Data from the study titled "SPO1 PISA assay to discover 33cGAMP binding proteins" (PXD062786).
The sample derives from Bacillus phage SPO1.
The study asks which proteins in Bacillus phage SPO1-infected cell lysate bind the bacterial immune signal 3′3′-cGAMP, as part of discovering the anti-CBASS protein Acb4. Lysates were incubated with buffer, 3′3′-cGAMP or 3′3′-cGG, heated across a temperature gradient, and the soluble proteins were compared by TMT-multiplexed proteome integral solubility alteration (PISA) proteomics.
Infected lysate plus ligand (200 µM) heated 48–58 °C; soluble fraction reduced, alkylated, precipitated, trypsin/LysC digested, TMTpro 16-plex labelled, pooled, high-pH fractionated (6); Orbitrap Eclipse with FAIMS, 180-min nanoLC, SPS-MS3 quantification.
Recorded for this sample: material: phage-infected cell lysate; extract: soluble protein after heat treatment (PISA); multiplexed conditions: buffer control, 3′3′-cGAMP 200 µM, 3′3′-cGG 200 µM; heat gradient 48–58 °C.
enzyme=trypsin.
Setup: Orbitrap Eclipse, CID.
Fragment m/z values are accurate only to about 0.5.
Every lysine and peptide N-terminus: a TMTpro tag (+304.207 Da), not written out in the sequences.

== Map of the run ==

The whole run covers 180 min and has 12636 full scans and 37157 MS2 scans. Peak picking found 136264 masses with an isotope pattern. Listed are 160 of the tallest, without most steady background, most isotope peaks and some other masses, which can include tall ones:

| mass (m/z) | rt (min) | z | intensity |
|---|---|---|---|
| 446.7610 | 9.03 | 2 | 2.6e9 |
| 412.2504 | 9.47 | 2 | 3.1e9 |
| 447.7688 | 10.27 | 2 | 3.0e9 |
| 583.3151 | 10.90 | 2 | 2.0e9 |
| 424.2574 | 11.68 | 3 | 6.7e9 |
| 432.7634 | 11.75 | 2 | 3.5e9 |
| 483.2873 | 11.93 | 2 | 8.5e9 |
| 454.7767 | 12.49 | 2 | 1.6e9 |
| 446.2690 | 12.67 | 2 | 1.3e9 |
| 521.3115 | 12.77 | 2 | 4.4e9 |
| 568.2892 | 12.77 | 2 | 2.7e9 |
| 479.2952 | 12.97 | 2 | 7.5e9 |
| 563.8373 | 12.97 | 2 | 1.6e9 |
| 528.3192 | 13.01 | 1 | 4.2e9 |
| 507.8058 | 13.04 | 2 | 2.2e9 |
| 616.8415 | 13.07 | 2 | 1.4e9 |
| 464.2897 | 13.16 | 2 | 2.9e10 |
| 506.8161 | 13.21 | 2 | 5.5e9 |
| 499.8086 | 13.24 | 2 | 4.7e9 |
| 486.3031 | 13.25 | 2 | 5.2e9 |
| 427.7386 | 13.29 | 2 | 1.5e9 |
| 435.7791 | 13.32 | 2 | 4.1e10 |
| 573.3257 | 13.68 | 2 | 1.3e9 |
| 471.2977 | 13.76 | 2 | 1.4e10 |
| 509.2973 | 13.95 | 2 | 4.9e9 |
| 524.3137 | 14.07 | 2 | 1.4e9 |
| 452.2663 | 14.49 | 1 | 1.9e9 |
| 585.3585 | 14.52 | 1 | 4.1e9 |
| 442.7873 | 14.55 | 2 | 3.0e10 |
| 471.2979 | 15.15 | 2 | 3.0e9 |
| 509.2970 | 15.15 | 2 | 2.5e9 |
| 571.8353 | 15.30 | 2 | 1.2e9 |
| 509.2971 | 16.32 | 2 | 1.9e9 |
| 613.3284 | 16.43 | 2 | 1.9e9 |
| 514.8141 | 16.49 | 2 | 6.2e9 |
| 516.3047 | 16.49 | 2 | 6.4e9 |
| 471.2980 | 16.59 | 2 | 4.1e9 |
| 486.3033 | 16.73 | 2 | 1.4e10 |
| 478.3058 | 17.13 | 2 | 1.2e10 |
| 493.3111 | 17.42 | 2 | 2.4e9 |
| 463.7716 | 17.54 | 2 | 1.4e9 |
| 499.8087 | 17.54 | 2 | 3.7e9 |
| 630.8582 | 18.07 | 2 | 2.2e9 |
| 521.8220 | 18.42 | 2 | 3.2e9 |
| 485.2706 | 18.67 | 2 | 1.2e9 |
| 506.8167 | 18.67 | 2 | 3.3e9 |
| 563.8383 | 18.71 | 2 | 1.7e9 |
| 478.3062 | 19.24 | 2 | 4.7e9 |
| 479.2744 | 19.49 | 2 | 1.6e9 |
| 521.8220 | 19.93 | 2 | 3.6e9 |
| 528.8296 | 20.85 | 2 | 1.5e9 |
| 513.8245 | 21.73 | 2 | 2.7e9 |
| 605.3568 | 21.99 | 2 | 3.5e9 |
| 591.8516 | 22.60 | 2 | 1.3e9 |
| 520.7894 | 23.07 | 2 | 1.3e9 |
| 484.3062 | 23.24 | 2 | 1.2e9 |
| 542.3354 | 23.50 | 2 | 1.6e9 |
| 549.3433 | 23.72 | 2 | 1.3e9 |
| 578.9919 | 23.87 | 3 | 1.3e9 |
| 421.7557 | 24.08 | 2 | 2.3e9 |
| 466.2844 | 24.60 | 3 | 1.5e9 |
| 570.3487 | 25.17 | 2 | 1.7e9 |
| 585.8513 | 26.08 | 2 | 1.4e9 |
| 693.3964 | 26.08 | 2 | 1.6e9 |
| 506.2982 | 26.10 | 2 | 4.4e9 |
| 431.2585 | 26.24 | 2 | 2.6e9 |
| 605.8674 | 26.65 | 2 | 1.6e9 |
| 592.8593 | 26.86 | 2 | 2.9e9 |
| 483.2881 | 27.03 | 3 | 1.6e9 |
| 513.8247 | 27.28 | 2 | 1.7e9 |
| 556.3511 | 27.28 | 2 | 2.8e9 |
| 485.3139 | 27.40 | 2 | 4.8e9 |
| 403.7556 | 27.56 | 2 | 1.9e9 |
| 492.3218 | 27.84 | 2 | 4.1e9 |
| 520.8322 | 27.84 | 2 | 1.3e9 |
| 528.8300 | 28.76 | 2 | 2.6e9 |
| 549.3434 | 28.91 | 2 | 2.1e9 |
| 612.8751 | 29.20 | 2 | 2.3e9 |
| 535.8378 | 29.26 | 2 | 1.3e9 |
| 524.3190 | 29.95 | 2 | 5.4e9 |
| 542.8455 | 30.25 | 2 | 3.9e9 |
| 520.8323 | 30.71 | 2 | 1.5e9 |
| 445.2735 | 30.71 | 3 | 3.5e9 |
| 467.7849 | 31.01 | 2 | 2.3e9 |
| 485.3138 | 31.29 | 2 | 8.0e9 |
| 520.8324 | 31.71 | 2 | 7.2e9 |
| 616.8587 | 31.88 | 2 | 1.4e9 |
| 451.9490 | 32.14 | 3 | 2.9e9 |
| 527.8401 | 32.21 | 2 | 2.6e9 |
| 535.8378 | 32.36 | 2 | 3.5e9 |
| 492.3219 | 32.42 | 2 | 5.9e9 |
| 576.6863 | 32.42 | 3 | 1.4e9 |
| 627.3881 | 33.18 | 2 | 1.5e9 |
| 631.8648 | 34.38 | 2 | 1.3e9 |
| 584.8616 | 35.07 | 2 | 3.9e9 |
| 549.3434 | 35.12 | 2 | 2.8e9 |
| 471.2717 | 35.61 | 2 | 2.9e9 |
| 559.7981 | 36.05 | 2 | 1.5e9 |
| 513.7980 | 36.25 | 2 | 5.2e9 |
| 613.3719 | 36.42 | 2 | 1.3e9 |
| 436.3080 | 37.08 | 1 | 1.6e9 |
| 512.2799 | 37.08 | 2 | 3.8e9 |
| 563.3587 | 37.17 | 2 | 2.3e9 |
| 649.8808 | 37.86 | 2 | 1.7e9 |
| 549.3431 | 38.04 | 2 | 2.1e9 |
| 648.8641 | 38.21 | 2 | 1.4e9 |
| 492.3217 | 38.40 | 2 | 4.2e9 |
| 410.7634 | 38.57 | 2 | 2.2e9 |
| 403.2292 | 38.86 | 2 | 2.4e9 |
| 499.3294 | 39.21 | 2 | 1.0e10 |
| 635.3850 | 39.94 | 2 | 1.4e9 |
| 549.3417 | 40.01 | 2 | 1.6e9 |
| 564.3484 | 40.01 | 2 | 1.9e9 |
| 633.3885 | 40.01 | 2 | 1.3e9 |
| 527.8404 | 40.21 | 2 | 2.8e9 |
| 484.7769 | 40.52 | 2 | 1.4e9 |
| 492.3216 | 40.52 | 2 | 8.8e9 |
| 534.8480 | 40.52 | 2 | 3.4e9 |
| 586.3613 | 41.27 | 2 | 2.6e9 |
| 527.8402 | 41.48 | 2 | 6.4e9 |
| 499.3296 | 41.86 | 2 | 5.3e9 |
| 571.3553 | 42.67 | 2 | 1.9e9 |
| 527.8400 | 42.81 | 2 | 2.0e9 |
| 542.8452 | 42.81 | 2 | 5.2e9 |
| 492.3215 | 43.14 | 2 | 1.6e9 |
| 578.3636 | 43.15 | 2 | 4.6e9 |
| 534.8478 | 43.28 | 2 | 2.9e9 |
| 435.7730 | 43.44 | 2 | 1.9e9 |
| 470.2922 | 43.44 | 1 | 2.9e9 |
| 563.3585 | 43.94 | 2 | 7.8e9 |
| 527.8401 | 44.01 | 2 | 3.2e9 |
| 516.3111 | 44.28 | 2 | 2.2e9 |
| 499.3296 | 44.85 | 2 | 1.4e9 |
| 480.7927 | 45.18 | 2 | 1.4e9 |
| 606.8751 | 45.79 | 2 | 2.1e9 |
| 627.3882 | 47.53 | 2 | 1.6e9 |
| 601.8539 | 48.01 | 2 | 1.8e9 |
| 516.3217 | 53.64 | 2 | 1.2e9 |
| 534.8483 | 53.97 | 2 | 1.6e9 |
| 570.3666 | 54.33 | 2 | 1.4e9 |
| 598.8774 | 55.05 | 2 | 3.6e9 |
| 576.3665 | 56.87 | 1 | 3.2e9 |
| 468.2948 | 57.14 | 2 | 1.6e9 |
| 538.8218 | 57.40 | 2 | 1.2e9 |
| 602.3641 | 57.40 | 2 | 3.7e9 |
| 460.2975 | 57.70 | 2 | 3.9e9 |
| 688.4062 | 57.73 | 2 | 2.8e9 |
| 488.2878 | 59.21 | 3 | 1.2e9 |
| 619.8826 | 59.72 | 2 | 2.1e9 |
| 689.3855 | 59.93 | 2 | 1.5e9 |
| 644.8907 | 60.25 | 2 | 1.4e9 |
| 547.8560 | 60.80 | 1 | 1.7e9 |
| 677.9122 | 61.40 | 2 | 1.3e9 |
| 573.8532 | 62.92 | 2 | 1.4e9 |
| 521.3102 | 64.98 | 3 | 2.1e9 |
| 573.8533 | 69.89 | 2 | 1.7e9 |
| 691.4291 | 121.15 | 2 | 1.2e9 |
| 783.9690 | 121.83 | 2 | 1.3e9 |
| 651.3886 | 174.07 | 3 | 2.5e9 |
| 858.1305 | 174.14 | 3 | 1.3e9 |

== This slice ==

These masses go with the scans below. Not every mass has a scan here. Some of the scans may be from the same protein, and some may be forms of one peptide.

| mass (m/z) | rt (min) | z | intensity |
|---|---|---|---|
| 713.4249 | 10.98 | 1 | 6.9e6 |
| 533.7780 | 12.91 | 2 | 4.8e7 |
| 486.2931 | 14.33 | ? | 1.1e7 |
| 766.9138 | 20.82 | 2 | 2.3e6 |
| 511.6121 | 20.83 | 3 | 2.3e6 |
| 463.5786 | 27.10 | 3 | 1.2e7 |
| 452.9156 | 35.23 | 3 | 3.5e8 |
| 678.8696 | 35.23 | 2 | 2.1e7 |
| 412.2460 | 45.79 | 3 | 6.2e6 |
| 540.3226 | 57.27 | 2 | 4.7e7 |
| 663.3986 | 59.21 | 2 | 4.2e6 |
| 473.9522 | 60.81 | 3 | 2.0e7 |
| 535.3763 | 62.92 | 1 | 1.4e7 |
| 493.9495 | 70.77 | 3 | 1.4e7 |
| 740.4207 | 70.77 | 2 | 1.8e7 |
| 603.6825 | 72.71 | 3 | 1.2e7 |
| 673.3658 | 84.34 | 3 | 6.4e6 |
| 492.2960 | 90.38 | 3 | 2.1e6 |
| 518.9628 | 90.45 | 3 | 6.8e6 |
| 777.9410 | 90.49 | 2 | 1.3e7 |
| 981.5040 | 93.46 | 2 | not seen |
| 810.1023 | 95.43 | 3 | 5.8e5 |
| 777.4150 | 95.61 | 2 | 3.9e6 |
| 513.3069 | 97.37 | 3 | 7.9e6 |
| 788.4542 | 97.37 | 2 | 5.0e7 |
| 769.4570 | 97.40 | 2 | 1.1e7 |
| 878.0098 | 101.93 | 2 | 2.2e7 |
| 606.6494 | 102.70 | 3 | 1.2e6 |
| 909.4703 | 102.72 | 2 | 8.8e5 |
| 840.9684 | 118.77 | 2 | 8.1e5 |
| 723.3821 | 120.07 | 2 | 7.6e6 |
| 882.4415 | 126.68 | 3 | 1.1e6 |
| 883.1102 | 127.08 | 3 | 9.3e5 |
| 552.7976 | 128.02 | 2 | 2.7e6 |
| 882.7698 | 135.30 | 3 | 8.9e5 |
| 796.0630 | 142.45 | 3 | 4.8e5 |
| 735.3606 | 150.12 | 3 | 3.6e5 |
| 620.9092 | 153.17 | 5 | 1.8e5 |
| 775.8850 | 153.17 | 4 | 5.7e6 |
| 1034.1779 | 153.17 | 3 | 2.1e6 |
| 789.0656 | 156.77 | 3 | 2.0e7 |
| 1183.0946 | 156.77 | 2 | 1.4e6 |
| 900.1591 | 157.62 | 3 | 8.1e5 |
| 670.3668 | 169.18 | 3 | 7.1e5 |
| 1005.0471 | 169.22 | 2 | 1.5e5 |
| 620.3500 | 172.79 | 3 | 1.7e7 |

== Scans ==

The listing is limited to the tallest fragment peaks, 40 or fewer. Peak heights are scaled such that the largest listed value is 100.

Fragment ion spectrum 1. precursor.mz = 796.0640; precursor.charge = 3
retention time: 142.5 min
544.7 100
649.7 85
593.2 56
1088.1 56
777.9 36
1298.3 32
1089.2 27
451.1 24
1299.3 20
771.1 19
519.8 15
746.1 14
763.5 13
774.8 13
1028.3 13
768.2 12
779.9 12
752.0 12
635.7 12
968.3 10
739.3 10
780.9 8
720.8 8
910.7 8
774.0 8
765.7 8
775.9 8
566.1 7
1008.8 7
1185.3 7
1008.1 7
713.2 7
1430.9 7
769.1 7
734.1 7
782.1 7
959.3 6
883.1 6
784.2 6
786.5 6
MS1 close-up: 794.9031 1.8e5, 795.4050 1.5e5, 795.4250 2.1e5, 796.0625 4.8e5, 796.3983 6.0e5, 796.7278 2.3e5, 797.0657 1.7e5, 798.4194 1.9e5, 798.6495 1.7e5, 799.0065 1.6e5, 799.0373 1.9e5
Peptide: TEGIGM(ox)EFIPDYM(ox)DK [90%]
Fragment assignments: 451.1 y1 | 566.1 y2 | 713.2 y3 | 1088.1 y6 | 544.7 y6++ | 739.3 y9++ | 519.8 b7++ | 1185.3 b8 | 593.2 b8++ | 1298.3 b9 | 649.7 b9++ | 910.7 b13++ | 968.3 b14++ | 959.3 b14-H2O++ | 734.1 a5 | 1089.2 y6 M+1 | 1299.3 b9 M+1

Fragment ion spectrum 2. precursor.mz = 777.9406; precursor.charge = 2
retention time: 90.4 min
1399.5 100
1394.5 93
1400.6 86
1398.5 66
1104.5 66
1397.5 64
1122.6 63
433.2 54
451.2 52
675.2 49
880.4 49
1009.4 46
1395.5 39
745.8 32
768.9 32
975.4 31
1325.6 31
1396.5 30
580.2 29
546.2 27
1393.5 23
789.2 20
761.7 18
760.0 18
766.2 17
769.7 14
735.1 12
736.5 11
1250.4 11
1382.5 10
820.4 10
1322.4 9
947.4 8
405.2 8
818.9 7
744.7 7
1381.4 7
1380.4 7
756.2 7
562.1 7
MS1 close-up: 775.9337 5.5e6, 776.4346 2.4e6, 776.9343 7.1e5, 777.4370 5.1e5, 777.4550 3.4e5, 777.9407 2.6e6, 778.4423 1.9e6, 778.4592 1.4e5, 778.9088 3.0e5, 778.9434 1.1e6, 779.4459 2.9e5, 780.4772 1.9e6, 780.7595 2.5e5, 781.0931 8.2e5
Peptide: QIENWEK [99%]
Fragment assignments: 451.2 y1 | 580.2 y2 | 766.2 y3 | 880.4 y4 | 1009.4 y5 | 1122.6 y6 | 433.2 b1 | 546.2 b2 | 675.2 b3 | 789.2 b4 | 975.4 b5 | 1104.5 b6 | 405.2 a1 | 947.4 a5 | 768.9 prec-H2O++ | 769.7 prec-NH3++

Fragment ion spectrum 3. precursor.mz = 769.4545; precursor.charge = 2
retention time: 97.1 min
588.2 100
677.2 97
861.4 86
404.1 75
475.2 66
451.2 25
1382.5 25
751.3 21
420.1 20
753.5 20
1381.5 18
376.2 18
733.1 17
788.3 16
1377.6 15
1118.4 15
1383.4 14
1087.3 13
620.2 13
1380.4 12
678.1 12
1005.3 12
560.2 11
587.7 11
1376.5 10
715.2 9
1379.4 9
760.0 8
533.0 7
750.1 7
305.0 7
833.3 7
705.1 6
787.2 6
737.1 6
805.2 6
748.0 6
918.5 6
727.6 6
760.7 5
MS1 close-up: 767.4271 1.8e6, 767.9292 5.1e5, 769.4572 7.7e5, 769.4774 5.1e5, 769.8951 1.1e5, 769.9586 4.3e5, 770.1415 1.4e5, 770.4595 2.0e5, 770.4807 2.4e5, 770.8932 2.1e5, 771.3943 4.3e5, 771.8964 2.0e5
Peptide: DLSLQPEK [99%]
Fragment assignments: 451.2 y1 | 677.2 y3 | 805.2 y4 | 918.5 y5 | 1005.3 y6 | 1118.4 y7 | 560.2 y7++ | 420.1 b1 | 533.0 b2 | 620.2 b3 | 733.1 b4 | 861.4 b5 | 1087.3 b7 | 787.2 y4-H2O | 788.3 y4-NH3 | 715.2 b4-H2O | 833.3 a5 | 678.1 y3 M+1

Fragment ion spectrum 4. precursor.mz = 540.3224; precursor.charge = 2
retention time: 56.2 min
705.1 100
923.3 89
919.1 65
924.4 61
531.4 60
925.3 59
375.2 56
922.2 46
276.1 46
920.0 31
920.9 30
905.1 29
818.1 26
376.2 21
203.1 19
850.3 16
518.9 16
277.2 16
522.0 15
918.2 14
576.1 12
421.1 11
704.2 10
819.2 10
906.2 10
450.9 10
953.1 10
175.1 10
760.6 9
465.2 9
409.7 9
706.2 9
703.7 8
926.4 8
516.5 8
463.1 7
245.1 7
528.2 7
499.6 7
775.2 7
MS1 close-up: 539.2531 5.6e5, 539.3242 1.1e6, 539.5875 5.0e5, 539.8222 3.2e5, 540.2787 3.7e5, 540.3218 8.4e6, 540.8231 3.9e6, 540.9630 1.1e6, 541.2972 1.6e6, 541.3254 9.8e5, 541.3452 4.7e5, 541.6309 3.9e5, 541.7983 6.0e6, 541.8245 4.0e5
Peptide: ASIELSR [75%]
Fragment assignments: 175.1 y1 | 375.2 y3 | 704.2 y6 | 463.1 b2 | 576.1 b3 | 705.1 b4 | 818.1 b5 | 905.1 b6 | 245.1 y2-NH3 | 531.4 prec-H2O++ | 706.2 b4 M+1 | 819.2 b5 M+1 | 906.2 b6 M+1

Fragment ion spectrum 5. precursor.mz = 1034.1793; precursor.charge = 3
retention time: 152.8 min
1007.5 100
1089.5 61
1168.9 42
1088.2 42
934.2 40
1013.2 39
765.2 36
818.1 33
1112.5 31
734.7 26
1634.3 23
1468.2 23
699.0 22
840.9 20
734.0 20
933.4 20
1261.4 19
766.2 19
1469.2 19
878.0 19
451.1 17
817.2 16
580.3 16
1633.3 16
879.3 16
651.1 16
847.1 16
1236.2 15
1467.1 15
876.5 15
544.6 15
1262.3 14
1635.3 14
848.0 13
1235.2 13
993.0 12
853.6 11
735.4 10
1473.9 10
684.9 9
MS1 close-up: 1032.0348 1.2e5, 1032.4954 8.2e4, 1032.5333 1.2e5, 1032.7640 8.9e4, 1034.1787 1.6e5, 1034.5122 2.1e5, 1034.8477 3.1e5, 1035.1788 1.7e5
Peptide: HEEM(ox)PTM(ox)GFAPDADFPIINAEK [90%]
Fragment assignments: 451.1 y1 | 580.3 y2 | 651.1 y3 | 765.2 y4 | 1088.2 y7 | 544.6 y7++ | 817.2 y12++ | 847.1 b4 | 699.0 b9++ | 734.7 b10++ | 933.4 b14++ | 1112.5 b17++ | 1168.9 b18++ | 1261.4 b20++ | 766.2 y4 M+1

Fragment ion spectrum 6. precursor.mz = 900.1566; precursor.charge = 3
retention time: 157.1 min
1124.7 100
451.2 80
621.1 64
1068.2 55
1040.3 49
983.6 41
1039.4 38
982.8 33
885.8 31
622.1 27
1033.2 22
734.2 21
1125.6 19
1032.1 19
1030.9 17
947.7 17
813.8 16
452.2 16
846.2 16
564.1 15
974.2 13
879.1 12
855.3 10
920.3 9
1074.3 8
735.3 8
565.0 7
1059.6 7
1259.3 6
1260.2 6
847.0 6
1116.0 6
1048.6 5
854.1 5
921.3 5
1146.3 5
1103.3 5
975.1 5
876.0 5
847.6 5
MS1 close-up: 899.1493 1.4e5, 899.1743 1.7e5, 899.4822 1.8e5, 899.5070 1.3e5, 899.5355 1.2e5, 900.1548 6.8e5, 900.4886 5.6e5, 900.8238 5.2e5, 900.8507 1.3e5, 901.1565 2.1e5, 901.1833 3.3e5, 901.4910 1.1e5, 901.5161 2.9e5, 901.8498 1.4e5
Peptide: ATQQISVNIEDM(ox)GADALGIK [99%]
Fragment assignments: 451.2 y1 | 564.1 y2 | 621.1 y3 | 734.2 y4 | 920.3 y6 | 983.6 y16++ | 846.2 b5 | 1032.1 b7 | 1146.3 b8 | 854.1 b13++ | 947.7 b15++ | 982.8 b16++ | 1039.4 b17++ | 1068.2 b18++ | 1124.7 b19++ | 1030.9 b17-H2O++ or b17-NH3++ | 452.2 y1 M+1 | 565.0 y2 M+1 | 622.1 y3 M+1 | 735.3 y4 M+1 | 847.0 b5 M+1 | 921.3 y6 M+1

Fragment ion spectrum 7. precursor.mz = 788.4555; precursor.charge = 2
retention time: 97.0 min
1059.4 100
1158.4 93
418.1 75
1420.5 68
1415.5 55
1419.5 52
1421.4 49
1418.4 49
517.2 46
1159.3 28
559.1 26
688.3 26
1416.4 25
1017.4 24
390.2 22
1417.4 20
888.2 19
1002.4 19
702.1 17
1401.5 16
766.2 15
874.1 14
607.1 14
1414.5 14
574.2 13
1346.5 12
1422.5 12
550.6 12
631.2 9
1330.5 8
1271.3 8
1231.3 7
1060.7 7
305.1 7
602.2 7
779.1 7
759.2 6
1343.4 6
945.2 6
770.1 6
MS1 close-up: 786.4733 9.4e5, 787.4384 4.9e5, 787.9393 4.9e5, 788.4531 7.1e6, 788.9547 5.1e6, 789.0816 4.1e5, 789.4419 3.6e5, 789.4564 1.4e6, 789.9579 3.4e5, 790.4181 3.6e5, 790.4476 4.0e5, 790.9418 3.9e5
Peptide: LVGGAGEETIVAR [99%]
Fragment assignments: 559.1 y5 | 688.3 y6 | 874.1 y8 | 945.2 y9 | 1002.4 y10 | 1059.4 y11 | 1158.4 y12 | 418.1 b1 | 517.2 b2 | 574.2 b3 | 631.2 b4 | 702.1 b5 | 759.2 b6 | 888.2 b7 | 1017.4 b8 | 1231.3 b10 | 1330.5 b11 | 1401.5 b12 | 390.2 a1 | 779.1 prec-H2O++ | 1159.3 y12 M+1

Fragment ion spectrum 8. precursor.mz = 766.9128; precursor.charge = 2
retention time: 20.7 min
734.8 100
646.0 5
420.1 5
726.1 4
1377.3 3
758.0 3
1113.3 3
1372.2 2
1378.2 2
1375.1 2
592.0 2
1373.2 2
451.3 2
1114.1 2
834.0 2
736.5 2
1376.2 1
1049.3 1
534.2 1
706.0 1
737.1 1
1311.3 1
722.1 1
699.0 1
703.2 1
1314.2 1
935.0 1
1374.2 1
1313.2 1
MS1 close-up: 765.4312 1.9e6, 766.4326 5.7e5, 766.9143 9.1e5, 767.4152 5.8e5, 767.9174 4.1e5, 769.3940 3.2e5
Peptide: DTANQTM(ox)K [90%]
Fragment assignments: 1113.3 y7 | 420.1 b1 | 1114.1 y7 M+1

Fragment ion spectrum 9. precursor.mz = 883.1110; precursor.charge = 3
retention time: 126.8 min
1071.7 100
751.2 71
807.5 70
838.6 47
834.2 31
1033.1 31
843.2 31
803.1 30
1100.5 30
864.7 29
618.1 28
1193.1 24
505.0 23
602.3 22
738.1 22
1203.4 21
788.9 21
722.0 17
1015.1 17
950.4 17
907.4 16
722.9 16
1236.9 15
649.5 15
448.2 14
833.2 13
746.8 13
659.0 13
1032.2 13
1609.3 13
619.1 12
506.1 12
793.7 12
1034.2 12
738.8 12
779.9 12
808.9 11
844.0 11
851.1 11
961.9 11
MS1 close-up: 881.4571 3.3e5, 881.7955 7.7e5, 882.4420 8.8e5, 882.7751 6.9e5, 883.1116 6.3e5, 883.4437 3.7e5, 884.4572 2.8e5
Peptide: YTVM(ox)N(deam)GDTLQGIAQSQLGDASR selected as M+1 [85%]
Fragment assignments: 448.2 y4 | 505.0 y5 | 618.1 y6 | 833.2 y8 | 1032.2 y10 | 1203.4 b8 | 751.2 b11++ | 807.5 b12++ | 843.2 b13++ | 1015.1 b16++ | 1071.7 b17++ | 1100.5 b18++ | 1193.1 b20++ | 1236.9 b21++ | 834.2 b13-H2O++ | 602.3 y12++ or b8++ | 907.4 b14++ or y18-H2O++ | 619.1 y6 M+1

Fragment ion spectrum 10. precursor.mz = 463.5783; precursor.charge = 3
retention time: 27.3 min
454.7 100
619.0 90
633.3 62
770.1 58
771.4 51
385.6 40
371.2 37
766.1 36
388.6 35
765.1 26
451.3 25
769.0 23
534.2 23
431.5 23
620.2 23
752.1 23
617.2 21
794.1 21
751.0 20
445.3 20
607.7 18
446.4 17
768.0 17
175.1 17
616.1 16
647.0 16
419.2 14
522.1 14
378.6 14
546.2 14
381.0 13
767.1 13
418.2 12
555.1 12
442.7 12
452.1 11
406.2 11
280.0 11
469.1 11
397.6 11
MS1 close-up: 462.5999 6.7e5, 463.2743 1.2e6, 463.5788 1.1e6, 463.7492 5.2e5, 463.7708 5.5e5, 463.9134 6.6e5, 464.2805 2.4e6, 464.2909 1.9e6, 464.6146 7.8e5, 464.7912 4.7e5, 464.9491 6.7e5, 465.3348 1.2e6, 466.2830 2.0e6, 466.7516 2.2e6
Peptide: TQVHPW(diox)ER [85%]
Fragment assignments: 175.1 y1 | 522.1 y3 | 619.0 y4 | 378.6 y5++ | 406.2 b1 | 534.2 b2 | 633.3 b3 | 770.1 b4 | 385.6 b4++ | 607.7 b7++

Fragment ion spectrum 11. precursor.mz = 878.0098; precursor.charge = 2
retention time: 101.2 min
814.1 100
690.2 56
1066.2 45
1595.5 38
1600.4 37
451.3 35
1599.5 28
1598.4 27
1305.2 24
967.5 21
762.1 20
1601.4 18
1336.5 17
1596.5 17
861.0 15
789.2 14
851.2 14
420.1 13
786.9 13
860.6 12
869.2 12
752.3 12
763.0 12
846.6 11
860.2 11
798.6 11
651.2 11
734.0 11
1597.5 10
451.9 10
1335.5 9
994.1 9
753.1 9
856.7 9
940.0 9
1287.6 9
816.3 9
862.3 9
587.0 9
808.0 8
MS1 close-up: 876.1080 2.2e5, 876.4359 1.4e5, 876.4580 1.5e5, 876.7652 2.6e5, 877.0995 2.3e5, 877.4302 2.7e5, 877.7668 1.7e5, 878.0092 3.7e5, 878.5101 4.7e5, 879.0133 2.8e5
Peptide: DVGGELQTSIK [90%]
Fragment assignments: 451.3 y1 | 651.2 y3 | 752.3 y4 | 1335.5 y10 | 420.1 b1 | 762.1 b5 | 1287.6 b10-NH3 | 869.2 prec-H2O++ | 763.0 b5 M+1

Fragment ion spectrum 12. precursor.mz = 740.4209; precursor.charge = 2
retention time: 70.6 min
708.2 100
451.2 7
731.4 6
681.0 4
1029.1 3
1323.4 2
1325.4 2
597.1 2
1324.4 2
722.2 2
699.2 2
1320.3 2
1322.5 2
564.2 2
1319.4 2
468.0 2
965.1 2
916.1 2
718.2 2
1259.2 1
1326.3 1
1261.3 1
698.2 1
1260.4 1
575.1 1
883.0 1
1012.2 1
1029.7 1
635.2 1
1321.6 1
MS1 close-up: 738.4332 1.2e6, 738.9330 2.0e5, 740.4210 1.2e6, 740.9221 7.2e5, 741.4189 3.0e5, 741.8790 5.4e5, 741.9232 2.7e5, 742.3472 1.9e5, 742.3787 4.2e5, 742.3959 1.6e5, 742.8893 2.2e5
Peptide: YETM(ox)AIK [90%]
Fragment assignments: 451.2 y1 | 597.1 b2 | 1029.1 b6 | 731.4 prec-H2O++

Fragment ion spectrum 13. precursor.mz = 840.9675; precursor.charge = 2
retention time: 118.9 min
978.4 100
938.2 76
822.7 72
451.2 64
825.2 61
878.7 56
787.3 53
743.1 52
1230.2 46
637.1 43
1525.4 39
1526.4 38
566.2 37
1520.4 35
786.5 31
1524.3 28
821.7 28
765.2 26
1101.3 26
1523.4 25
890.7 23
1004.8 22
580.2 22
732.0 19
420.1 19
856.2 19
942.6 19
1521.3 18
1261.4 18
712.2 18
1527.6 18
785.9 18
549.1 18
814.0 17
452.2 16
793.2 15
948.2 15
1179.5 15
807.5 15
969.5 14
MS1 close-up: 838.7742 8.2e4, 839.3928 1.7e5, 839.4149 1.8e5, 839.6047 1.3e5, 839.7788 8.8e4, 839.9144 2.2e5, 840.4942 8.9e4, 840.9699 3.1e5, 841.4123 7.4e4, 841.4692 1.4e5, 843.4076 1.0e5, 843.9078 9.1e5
Peptide: DEYLIYEK [99%]
Fragment assignments: 451.2 y1 | 580.2 y2 | 743.1 y3 | 856.2 y4 | 969.5 y5 | 1261.4 y7 | 420.1 b1 | 549.1 b2 | 712.2 b3 | 825.2 b4 | 938.2 b5 | 1101.3 b6 | 1230.2 b7 | 452.2 y1 M+1

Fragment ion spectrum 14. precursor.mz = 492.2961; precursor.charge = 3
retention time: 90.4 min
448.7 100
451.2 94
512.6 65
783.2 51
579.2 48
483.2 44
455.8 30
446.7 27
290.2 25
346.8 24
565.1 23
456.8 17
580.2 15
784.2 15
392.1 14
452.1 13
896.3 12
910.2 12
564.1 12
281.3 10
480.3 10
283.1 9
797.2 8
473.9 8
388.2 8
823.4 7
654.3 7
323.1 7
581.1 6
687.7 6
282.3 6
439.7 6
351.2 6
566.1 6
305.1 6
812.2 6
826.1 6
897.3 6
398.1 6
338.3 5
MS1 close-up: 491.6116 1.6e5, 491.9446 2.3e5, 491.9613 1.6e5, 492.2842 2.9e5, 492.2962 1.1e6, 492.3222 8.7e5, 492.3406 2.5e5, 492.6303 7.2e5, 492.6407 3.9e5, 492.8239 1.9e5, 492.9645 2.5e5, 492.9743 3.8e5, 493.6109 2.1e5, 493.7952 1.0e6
Peptide: SVYELQK [45%]; M(ox)IHPPQK [20%]
The evidence is split between these peptides.
Fragment assignments (top candidate): 451.2 y1 | 579.2 y2 | 290.2 y2++ | 346.8 y3++ | 392.1 b1 | 654.3 b3 | 783.2 b4 | 896.3 b5 | 448.7 b5++ | 512.6 b6++ | 439.7 b5-H2O++ | 452.1 y1 M+1 | 580.2 y2 M+1 | 784.2 b4 M+1 | 897.3 b5 M+1

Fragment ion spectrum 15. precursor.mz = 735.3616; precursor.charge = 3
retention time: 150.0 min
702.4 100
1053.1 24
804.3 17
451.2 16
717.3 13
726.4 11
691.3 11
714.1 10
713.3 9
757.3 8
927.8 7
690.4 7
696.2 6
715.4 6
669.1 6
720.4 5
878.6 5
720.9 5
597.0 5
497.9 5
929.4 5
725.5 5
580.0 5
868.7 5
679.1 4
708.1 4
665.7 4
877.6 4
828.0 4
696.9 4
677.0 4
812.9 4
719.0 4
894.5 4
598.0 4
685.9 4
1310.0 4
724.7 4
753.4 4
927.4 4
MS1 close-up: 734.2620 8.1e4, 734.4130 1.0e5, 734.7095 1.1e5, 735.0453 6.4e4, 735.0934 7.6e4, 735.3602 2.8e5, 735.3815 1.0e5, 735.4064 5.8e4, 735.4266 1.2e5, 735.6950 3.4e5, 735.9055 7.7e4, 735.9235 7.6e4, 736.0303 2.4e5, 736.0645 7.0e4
Peptide: not identified

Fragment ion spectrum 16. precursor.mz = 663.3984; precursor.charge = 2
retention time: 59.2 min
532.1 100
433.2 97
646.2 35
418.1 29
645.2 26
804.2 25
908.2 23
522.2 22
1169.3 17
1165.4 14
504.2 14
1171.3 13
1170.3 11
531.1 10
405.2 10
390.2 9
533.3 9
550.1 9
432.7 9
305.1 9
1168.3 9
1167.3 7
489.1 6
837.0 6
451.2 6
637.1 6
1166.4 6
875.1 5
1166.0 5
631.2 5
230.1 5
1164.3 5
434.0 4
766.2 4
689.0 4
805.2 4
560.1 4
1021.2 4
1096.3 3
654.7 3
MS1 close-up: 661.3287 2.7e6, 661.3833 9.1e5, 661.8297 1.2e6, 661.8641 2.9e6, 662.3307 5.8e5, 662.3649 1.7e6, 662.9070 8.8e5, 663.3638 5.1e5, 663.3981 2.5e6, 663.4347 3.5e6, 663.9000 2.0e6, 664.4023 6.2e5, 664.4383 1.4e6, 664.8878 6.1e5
Peptide: IAAEDAK [99%]
Fragment assignments: 451.2 y1 | 522.2 y2 | 637.1 y3 | 766.2 y4 | 908.2 y6 | 418.1 b1 | 489.1 b2 | 560.1 b3 | 689.0 b4 | 804.2 b5 | 875.1 b6 | 433.2 y1-H2O | 504.2 y2-H2O | 390.2 a1 | 532.1 a3 | 805.2 b5 M+1

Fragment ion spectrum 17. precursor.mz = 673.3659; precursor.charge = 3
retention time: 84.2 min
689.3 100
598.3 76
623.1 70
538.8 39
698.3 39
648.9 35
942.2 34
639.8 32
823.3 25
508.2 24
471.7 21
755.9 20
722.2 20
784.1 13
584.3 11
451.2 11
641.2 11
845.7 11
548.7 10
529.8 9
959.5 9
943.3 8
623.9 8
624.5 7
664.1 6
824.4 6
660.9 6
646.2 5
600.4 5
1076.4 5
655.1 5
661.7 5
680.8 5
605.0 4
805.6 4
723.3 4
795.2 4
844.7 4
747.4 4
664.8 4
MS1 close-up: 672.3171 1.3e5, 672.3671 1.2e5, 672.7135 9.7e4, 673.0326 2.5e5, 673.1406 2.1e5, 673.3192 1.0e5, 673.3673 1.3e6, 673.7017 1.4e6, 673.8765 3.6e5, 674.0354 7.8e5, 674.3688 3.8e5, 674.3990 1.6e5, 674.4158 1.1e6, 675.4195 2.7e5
Peptide: AAAYNM(ox)PGVTVDGK [99%]
Fragment assignments: 451.2 y1 | 508.2 y2 | 623.1 y3 | 722.2 y4 | 823.3 y5 | 1076.4 y8 | 538.8 y8++ | 795.2 b5 | 942.2 b6 | 471.7 b6++ | 548.7 b8++ | 598.3 b9++ | 648.9 b10++ | 698.3 b11++ | 755.9 b12++ | 784.1 b13++ | 529.8 y8-H2O++ | 639.8 b10-H2O++ | 689.3 b11-H2O++ | 723.3 y4 M+1 | 824.4 y5 M+1 | 943.3 b6 M+1

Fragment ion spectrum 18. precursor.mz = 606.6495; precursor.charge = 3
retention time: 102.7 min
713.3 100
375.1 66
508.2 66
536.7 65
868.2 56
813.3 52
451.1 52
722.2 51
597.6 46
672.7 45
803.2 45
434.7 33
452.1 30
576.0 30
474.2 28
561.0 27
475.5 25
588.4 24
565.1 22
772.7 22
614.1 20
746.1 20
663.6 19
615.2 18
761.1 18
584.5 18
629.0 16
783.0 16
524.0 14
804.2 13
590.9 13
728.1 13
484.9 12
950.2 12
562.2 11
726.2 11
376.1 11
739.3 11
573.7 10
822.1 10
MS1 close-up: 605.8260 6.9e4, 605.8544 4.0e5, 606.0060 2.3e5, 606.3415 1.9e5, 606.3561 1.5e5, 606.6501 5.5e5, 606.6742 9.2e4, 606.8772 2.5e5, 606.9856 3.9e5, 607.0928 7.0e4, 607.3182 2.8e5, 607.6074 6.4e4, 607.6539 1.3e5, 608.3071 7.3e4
Peptide: DGVYEFGGQSVTVR [99%]
Fragment assignments: 375.1 y3 | 474.2 y4 | 561.0 y5 | 746.1 y7 | 803.2 y8 | 950.2 y9 | 475.5 y9++ | 576.0 b3 | 739.3 b4 | 868.2 b5 | 536.7 b7++ | 565.1 b8++ | 629.0 b9++ | 672.7 b10++ | 722.2 b11++ | 772.7 b12++ | 663.6 b10-H2O++ | 713.3 b11-H2O++ | 813.3 b13-H2O++ | 376.1 y3 M+1 | 562.2 y5 M+1 | 804.2 y8 M+1

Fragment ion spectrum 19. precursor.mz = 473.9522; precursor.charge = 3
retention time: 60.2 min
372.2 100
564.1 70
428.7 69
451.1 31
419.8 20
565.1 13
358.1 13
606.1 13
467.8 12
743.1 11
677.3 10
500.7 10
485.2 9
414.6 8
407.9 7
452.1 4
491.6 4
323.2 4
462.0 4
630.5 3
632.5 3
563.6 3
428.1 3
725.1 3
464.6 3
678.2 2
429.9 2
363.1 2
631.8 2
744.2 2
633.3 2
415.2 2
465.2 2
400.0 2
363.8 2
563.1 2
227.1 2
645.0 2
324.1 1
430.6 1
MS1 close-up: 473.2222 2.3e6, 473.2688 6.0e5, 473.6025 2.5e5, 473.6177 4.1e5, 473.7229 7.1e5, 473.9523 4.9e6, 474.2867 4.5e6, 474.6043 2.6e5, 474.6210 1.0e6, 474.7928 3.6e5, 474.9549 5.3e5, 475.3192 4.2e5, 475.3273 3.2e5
Peptide: DADHIIK [99%]
Fragment assignments: 451.1 y1 | 564.1 y2 | 677.3 y3 | 407.9 y4++ | 500.7 y6++ | 606.1 b3 | 743.1 b4 | 372.2 b4++ | 428.7 b5++ | 485.2 b6++ | 491.6 y6-H2O++ | 725.1 b4-H2O | 363.1 b4-H2O++ | 419.8 b5-H2O++ or b1 | 467.8 prec-H2O+++ | 452.1 y1 M+1 | 565.1 y2 M+1 | 678.2 y3 M+1 | 744.2 b4 M+1

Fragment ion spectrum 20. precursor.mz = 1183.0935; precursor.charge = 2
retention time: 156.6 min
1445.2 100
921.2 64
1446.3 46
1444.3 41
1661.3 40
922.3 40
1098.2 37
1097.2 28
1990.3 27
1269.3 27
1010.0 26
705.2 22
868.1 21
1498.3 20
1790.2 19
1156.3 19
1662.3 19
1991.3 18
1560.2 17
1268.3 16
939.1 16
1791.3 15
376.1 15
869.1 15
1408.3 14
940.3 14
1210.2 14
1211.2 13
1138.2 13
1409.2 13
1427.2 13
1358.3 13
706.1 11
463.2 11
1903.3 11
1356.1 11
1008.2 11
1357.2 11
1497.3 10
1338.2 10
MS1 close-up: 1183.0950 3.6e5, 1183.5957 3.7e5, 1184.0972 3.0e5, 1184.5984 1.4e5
Peptide: ASLETDSFLSAASFQETTR [99%]
Fragment assignments: 868.1 y7 | 939.1 y8 | 1010.0 y9 | 1097.2 y10 | 1210.2 y11 | 1444.3 y13 | 376.1 b1 | 463.2 b2 | 705.2 b4 | 921.2 b6 | 1008.2 b7 | 1268.3 b9 | 1408.3 b11-H2O | 706.1 b4 M+1 | 869.1 y7 M+1 | 922.3 b6 M+1 | 1409.2 b11-H2O M+1

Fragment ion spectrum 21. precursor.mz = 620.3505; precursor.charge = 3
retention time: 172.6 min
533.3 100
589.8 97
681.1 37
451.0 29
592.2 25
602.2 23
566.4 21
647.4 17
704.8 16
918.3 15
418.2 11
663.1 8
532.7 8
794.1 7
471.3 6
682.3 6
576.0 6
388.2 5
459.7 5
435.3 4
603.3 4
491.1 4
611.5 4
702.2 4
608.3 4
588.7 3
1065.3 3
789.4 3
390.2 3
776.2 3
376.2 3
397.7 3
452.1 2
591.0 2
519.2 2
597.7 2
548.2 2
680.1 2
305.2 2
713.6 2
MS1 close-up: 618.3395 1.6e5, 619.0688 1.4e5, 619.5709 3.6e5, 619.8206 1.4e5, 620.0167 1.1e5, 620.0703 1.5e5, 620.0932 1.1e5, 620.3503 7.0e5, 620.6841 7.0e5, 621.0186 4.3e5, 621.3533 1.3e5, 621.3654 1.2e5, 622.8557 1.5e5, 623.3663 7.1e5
Peptide: VANISEFLDDK [99%]
Fragment assignments: 451.0 y1 | 566.4 y2 | 681.1 y3 | 794.1 y4 | 397.7 y4++ | 471.3 y5++ | 702.2 b4 | 789.4 b5 | 918.3 b6 | 459.7 b6++ | 1065.3 b7 | 533.3 b7++ | 589.8 b8++ | 647.4 b9++ | 704.8 b10++ | 663.1 y3-H2O | 776.2 y4-H2O | 376.2 a1 | 452.1 y1 M+1 | 682.3 y3 M+1

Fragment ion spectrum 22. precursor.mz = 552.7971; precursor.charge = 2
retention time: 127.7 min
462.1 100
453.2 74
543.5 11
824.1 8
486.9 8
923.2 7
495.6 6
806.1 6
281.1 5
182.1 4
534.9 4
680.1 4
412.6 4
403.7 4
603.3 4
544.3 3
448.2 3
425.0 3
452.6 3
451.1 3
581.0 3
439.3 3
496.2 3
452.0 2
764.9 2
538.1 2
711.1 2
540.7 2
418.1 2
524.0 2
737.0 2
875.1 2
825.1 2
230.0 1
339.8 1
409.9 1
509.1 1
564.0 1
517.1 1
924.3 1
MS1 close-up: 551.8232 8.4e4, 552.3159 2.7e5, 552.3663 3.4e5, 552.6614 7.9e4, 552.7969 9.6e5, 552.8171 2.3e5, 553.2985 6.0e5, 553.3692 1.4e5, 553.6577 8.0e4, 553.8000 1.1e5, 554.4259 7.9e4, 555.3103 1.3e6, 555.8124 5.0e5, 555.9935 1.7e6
Peptide: FEVGSVY [98%]
Fragment assignments: 182.1 y1 | 281.1 y2 | 425.0 y4 | 581.0 b2 | 680.1 b3 | 824.1 b5 | 923.2 b6 | 806.1 b5-H2O | 543.5 prec-H2O++ | 825.1 b5 M+1 | 924.3 b6 M+1

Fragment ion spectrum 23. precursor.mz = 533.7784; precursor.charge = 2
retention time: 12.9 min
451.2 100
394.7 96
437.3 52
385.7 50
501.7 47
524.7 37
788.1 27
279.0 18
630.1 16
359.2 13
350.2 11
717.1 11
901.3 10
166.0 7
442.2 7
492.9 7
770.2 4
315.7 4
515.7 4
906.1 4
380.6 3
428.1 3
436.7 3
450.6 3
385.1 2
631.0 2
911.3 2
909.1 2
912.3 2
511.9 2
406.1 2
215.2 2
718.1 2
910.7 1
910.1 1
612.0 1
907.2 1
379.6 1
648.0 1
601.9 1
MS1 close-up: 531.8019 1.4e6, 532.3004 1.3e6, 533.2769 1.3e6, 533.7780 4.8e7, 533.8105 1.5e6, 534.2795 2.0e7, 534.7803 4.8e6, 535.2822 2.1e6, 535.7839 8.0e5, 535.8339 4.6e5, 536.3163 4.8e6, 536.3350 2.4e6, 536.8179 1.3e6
Peptide: TSHSAIM(ox) [99%]
Fragment assignments: 166.0 y1 | 279.0 y2 | 350.2 y3 | 437.3 y4 | 492.9 b2 | 630.1 b3 | 717.1 b4 | 359.2 b4++ | 788.1 b5 | 394.7 b5++ | 901.3 b6 | 451.2 b6++ | 770.2 b5-H2O | 524.7 prec-H2O++ | 631.0 b3 M+1 | 718.1 b4 M+1

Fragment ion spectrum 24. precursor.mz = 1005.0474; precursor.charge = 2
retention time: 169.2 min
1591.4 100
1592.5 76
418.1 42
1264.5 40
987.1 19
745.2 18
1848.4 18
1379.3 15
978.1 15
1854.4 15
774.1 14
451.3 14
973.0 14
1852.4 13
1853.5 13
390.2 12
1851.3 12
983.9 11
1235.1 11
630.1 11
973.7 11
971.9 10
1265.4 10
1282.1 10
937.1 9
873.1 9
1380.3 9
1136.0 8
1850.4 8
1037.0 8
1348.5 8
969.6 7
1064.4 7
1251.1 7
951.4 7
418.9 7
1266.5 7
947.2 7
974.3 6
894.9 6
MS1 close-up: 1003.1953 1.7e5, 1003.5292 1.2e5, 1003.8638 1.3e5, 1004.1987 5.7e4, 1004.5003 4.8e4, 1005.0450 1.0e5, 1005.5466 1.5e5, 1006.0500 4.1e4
Peptide: LPDDYEVVIVTAAGSR [99%]
Fragment assignments: 774.1 y8 | 873.1 y9 | 1264.5 y12 | 1379.3 y13 | 1591.4 y15 | 418.1 b1 | 630.1 b3 | 745.2 b4 | 1037.0 b6 | 1348.5 b9 | 390.2 a1 or y4 | 1265.4 y12 M+1 | 1380.3 y13 M+1 | 1592.5 y15 M+1

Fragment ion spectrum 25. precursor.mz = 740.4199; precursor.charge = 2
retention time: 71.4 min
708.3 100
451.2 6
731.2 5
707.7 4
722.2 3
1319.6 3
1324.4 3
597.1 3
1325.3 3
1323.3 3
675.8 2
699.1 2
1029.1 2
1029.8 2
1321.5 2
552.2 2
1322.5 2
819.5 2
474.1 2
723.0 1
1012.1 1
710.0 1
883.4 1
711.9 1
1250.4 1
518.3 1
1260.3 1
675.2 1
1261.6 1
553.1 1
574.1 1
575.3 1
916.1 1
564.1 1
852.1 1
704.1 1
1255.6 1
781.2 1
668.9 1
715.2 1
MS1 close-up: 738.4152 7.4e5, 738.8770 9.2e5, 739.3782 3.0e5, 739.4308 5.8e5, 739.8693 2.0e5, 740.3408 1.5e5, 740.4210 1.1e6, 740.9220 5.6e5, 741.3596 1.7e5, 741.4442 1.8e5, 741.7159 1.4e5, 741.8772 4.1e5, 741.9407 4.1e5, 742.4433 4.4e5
Peptide: YETM(ox)AIK [90%]
Fragment assignments: 451.2 y1 | 597.1 b2 | 731.2 prec-H2O++

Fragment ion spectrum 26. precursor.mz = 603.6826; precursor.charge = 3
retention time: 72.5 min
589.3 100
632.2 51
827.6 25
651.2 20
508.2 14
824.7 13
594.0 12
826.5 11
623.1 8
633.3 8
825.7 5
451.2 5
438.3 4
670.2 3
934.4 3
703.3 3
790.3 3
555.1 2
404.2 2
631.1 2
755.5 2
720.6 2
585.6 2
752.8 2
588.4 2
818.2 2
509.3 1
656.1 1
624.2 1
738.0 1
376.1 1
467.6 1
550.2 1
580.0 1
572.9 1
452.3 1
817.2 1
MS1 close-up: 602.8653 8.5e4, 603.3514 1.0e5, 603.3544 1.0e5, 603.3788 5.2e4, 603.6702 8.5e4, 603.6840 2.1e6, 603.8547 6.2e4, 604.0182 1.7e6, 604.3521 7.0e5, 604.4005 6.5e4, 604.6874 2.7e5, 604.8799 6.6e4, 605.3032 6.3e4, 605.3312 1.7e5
Peptide: VLDSRPVDDGK [99%]
Fragment assignments: 451.2 y1 | 508.2 y2 | 623.1 y3 | 934.4 y6 | 589.3 y8++ | 703.3 y10++ | 404.2 b1 | 632.2 b3 | 438.3 b5++ | 594.0 b8++ | 651.2 b9++ | 452.3 y1 M+1 | 509.3 y2 M+1 | 624.2 y3 M+1 | 633.3 b3 M+1

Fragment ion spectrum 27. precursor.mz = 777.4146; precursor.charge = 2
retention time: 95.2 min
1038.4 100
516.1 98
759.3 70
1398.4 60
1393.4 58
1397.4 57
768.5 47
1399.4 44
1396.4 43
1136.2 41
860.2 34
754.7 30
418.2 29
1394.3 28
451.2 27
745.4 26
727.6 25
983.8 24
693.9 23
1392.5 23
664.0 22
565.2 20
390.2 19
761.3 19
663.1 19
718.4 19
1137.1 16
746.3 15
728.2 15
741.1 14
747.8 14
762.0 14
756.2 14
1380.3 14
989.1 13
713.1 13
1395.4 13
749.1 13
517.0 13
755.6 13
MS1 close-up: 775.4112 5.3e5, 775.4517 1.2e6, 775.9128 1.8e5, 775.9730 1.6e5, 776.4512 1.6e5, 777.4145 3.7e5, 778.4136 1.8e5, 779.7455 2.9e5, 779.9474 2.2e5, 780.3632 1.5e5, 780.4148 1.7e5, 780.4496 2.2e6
Peptide: LFETQDNLNR [98%]
Fragment assignments: 516.1 y4 | 759.3 y6 | 860.2 y7 | 989.1 y8 | 1136.2 y9 | 418.2 b1 | 565.2 b2 | 1038.4 b6 | 390.2 a1 | 768.5 prec-H2O++ | 517.0 y4 M+1 | 1137.1 y9 M+1

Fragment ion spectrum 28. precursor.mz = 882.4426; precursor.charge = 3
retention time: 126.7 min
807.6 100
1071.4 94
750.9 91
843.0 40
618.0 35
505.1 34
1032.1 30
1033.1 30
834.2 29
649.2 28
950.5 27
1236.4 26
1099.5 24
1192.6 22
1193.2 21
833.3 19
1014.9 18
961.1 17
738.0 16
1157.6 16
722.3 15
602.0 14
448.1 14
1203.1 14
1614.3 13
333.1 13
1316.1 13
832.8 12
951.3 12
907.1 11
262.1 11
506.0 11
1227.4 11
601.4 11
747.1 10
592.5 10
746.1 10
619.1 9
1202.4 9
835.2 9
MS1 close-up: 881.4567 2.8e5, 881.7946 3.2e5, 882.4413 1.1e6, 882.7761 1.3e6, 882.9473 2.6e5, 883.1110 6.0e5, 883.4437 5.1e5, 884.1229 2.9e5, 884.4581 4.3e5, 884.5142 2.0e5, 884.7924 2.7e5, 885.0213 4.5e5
Peptide: YTVM(ox)NGDTLQGIAQSQLGDASR [99%]
Fragment assignments: 262.1 y2 | 333.1 y3 | 448.1 y4 | 505.1 y5 | 618.0 y6 | 746.1 y7 | 833.3 y8 | 961.1 y9 | 1032.1 y10 | 722.3 y14++ | 750.9 b11++ | 807.6 b12++ | 843.0 b13++ | 950.5 b15++ | 1014.9 b16++ | 1071.4 b17++ | 1099.5 b18++ | 1192.6 b20++ | 1236.4 b21++ | 1202.4 b8 or y12 | 506.0 y5 M+1 | 619.1 y6 M+1

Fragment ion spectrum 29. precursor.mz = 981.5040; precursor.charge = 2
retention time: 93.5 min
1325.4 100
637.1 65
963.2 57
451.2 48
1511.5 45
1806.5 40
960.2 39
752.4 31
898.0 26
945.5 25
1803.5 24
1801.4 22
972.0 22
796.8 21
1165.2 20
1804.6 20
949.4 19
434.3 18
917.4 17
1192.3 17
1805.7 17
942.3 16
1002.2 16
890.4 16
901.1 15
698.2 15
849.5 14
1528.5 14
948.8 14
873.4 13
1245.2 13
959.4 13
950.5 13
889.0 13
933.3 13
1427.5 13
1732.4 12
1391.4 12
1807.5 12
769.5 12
Peptide: ETYVYSYDADK [99%]
Fragment assignments: 451.2 y1 | 637.1 y3 | 752.4 y4 | 1002.2 y6 | 1165.2 y7 | 1427.5 y9 | 1528.5 y10 | 698.2 b3 | 960.2 b5 | 1325.4 b8 | 1511.5 b10 | 942.3 b5-H2O | 1192.3 b7-H2O | 434.3 b1 or y1-NH3

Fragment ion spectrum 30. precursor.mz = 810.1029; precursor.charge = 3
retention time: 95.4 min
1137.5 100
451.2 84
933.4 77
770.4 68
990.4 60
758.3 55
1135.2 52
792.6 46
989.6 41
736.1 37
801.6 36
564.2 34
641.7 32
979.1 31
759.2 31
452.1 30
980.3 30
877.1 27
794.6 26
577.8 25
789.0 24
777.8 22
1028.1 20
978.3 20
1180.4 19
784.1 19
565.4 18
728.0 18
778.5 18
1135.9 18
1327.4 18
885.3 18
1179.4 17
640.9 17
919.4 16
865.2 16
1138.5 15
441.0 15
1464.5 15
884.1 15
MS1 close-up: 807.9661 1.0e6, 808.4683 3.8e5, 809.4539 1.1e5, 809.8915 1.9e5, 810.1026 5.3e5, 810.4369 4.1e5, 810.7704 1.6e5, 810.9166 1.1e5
Peptide: NVTEGANYSTESIGHIK [90%]
Fragment assignments: 451.2 y1 | 564.2 y2 | 758.3 y4 | 990.4 b7 | 736.1 b11++ | 933.4 b15++ | 989.6 b16++ | 770.4 b12-H2O++ | 452.1 y1 M+1 | 759.2 y4 M+1

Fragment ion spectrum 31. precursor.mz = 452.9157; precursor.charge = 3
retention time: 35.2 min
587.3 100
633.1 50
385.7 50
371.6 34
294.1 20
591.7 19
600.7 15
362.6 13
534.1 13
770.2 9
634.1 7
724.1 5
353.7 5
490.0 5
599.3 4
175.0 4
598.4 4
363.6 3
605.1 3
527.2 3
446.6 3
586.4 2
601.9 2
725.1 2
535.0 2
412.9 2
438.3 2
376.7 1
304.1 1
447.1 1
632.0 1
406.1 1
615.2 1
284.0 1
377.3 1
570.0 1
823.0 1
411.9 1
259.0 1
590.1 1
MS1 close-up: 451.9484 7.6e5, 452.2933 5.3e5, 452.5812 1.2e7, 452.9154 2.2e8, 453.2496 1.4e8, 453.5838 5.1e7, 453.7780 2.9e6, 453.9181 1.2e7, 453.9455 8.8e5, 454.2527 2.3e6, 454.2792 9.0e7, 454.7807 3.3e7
Against scan 10, this peptide measures about 31.99 Da lighter. Recurring here: scan 10's b2, b3, b4, b4++ and y1. Moved by the same mass, divided by the ion's charge: scan 10's b7++ to 591.7, y3 to 490.0, y4 to 587.3, y5++ to 362.6.
Peptide: TQVHPWER [99%]
Fragment assignments: 175.0 y1 | 490.0 y3 | 587.3 y4 | 294.1 y4++ | 724.1 y5 | 362.6 y5++ | 534.1 b2 | 633.1 b3 | 770.2 b4 | 385.7 b4++ | 527.2 b6++ | 591.7 b7++ | 605.1 a3 | 535.0 b2 M+1 | 634.1 b3 M+1 | 725.1 y5 M+1

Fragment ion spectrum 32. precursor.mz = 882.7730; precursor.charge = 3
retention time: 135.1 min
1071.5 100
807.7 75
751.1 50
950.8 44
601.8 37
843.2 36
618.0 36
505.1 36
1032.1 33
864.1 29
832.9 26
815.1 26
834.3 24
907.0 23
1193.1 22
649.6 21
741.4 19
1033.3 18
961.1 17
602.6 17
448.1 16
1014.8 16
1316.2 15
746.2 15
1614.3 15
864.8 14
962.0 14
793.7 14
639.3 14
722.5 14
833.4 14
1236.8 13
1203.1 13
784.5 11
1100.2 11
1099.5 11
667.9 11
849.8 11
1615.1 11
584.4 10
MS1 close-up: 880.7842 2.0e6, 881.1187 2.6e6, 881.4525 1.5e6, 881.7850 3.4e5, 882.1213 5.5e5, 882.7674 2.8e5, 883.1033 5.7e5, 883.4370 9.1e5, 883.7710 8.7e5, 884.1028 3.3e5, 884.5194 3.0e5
Compared with scan 28, this peptide measures about 0.99 Da heavier. Recurring here: scan 28's y4, y5, y6, y7, y8, y9, y10 and y14++.
Peptide: YTVM(ox)N(deam)GDTLQGIAQSQLGDASR [85%]; YTVM(ox)NGDTLQGIAQ(deam)SQLGDASR [10%]
Same sequence; the site is what is uncertain.
Fragment assignments (top candidate): 448.1 y4 | 505.1 y5 | 618.0 y6 | 746.2 y7 | 833.4 y8 | 961.1 y9 | 1032.1 y10 | 601.8 y12++ | 722.5 y14++ | 667.9 b3 | 815.1 b4 | 1203.1 b8 | 1316.2 b9 | 751.1 b11++ | 807.7 b12++ | 843.2 b13++ | 950.8 b15++ | 1014.8 b16++ | 1071.5 b17++ | 1100.2 b18++ | 1193.1 b20++ | 1236.8 b21++ | 849.8 y17-H2O++ | 834.3 b13-H2O++ | 907.0 b14++ or y18-H2O++ | 1033.3 y10 M+1

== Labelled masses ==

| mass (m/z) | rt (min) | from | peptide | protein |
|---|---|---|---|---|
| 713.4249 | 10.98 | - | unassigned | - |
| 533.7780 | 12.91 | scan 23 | TSHSAIM(ox) | - |
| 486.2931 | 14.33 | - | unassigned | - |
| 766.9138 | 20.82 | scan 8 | DTANQTM(ox)K | - |
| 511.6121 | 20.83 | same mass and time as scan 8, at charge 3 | DTANQTM(ox)K | - |
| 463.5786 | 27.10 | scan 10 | TQVHPW(diox)ER | - |
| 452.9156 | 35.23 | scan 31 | TQVHPWER | - |
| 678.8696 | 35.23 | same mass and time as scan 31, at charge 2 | TQVHPWER | - |
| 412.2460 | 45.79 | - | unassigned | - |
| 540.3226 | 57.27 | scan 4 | ASIELSR (uncertain) | Gp14.1 (B6V2Q3), if the peptide is right |
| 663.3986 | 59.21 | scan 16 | IAAEDAK | - |
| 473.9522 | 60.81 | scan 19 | DADHIIK | - |
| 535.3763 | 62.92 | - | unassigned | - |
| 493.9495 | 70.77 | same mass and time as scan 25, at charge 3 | YETM(ox)AIK | - |
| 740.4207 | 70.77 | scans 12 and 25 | YETM(ox)AIK | - |
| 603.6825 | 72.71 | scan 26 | VLDSRPVDDGK | - |
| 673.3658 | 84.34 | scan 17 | AAAYNM(ox)PGVTVDGK | - |
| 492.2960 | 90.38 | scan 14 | SVYELQK (only a guess) | - |
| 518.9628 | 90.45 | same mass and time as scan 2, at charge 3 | QIENWEK | - |
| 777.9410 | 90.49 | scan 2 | QIENWEK | - |
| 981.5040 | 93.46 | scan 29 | ETYVYSYDADK | - |
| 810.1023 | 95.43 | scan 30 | NVTEGANYSTESIGHIK | - |
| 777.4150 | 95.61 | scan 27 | LFETQDNLNR | - |
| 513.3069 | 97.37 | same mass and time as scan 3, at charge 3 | DLSLQPEK | - |
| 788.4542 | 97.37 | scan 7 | LVGGAGEETIVAR | - |
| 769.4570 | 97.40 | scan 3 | DLSLQPEK | - |
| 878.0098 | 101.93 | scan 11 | DVGGELQTSIK | - |
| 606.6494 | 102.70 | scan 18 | DGVYEFGGQSVTVR | - |
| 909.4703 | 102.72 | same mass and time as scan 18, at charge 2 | DGVYEFGGQSVTVR | - |
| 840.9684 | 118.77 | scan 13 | DEYLIYEK | - |
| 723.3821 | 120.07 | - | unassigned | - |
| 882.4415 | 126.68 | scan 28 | YTVM(ox)NGDTLQGIAQSQLGDASR | Gp14.1 (B6V2Q3) |
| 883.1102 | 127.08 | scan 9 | YTVM(ox)N(deam)GDTLQGIAQSQLGDASR selected as M+1 | Gp14.1 (B6V2Q3) |
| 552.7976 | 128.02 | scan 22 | FEVGSVY | - |
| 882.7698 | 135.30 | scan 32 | YTVM(ox)N(deam)GDTLQGIAQSQLGDASR (site uncertain) | Gp14.1 (B6V2Q3) |
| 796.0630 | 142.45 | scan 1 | TEGIGM(ox)EFIPDYM(ox)DK | - |
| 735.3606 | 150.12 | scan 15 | unassigned | - |
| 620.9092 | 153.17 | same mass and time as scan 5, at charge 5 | HEEM(ox)PTM(ox)GFAPDADFPIINAEK | - |
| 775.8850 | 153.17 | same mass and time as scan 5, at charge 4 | HEEM(ox)PTM(ox)GFAPDADFPIINAEK | - |
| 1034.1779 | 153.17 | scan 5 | HEEM(ox)PTM(ox)GFAPDADFPIINAEK | - |
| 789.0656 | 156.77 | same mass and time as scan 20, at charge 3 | ASLETDSFLSAASFQETTR | - |
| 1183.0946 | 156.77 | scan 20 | ASLETDSFLSAASFQETTR | - |
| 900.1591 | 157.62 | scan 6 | ATQQISVNIEDM(ox)GADALGIK | - |
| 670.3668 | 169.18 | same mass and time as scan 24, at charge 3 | LPDDYEVVIVTAAGSR | - |
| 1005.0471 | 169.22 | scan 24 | LPDDYEVVIVTAAGSR | - |
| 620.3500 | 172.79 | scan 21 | VANISEFLDDK | - |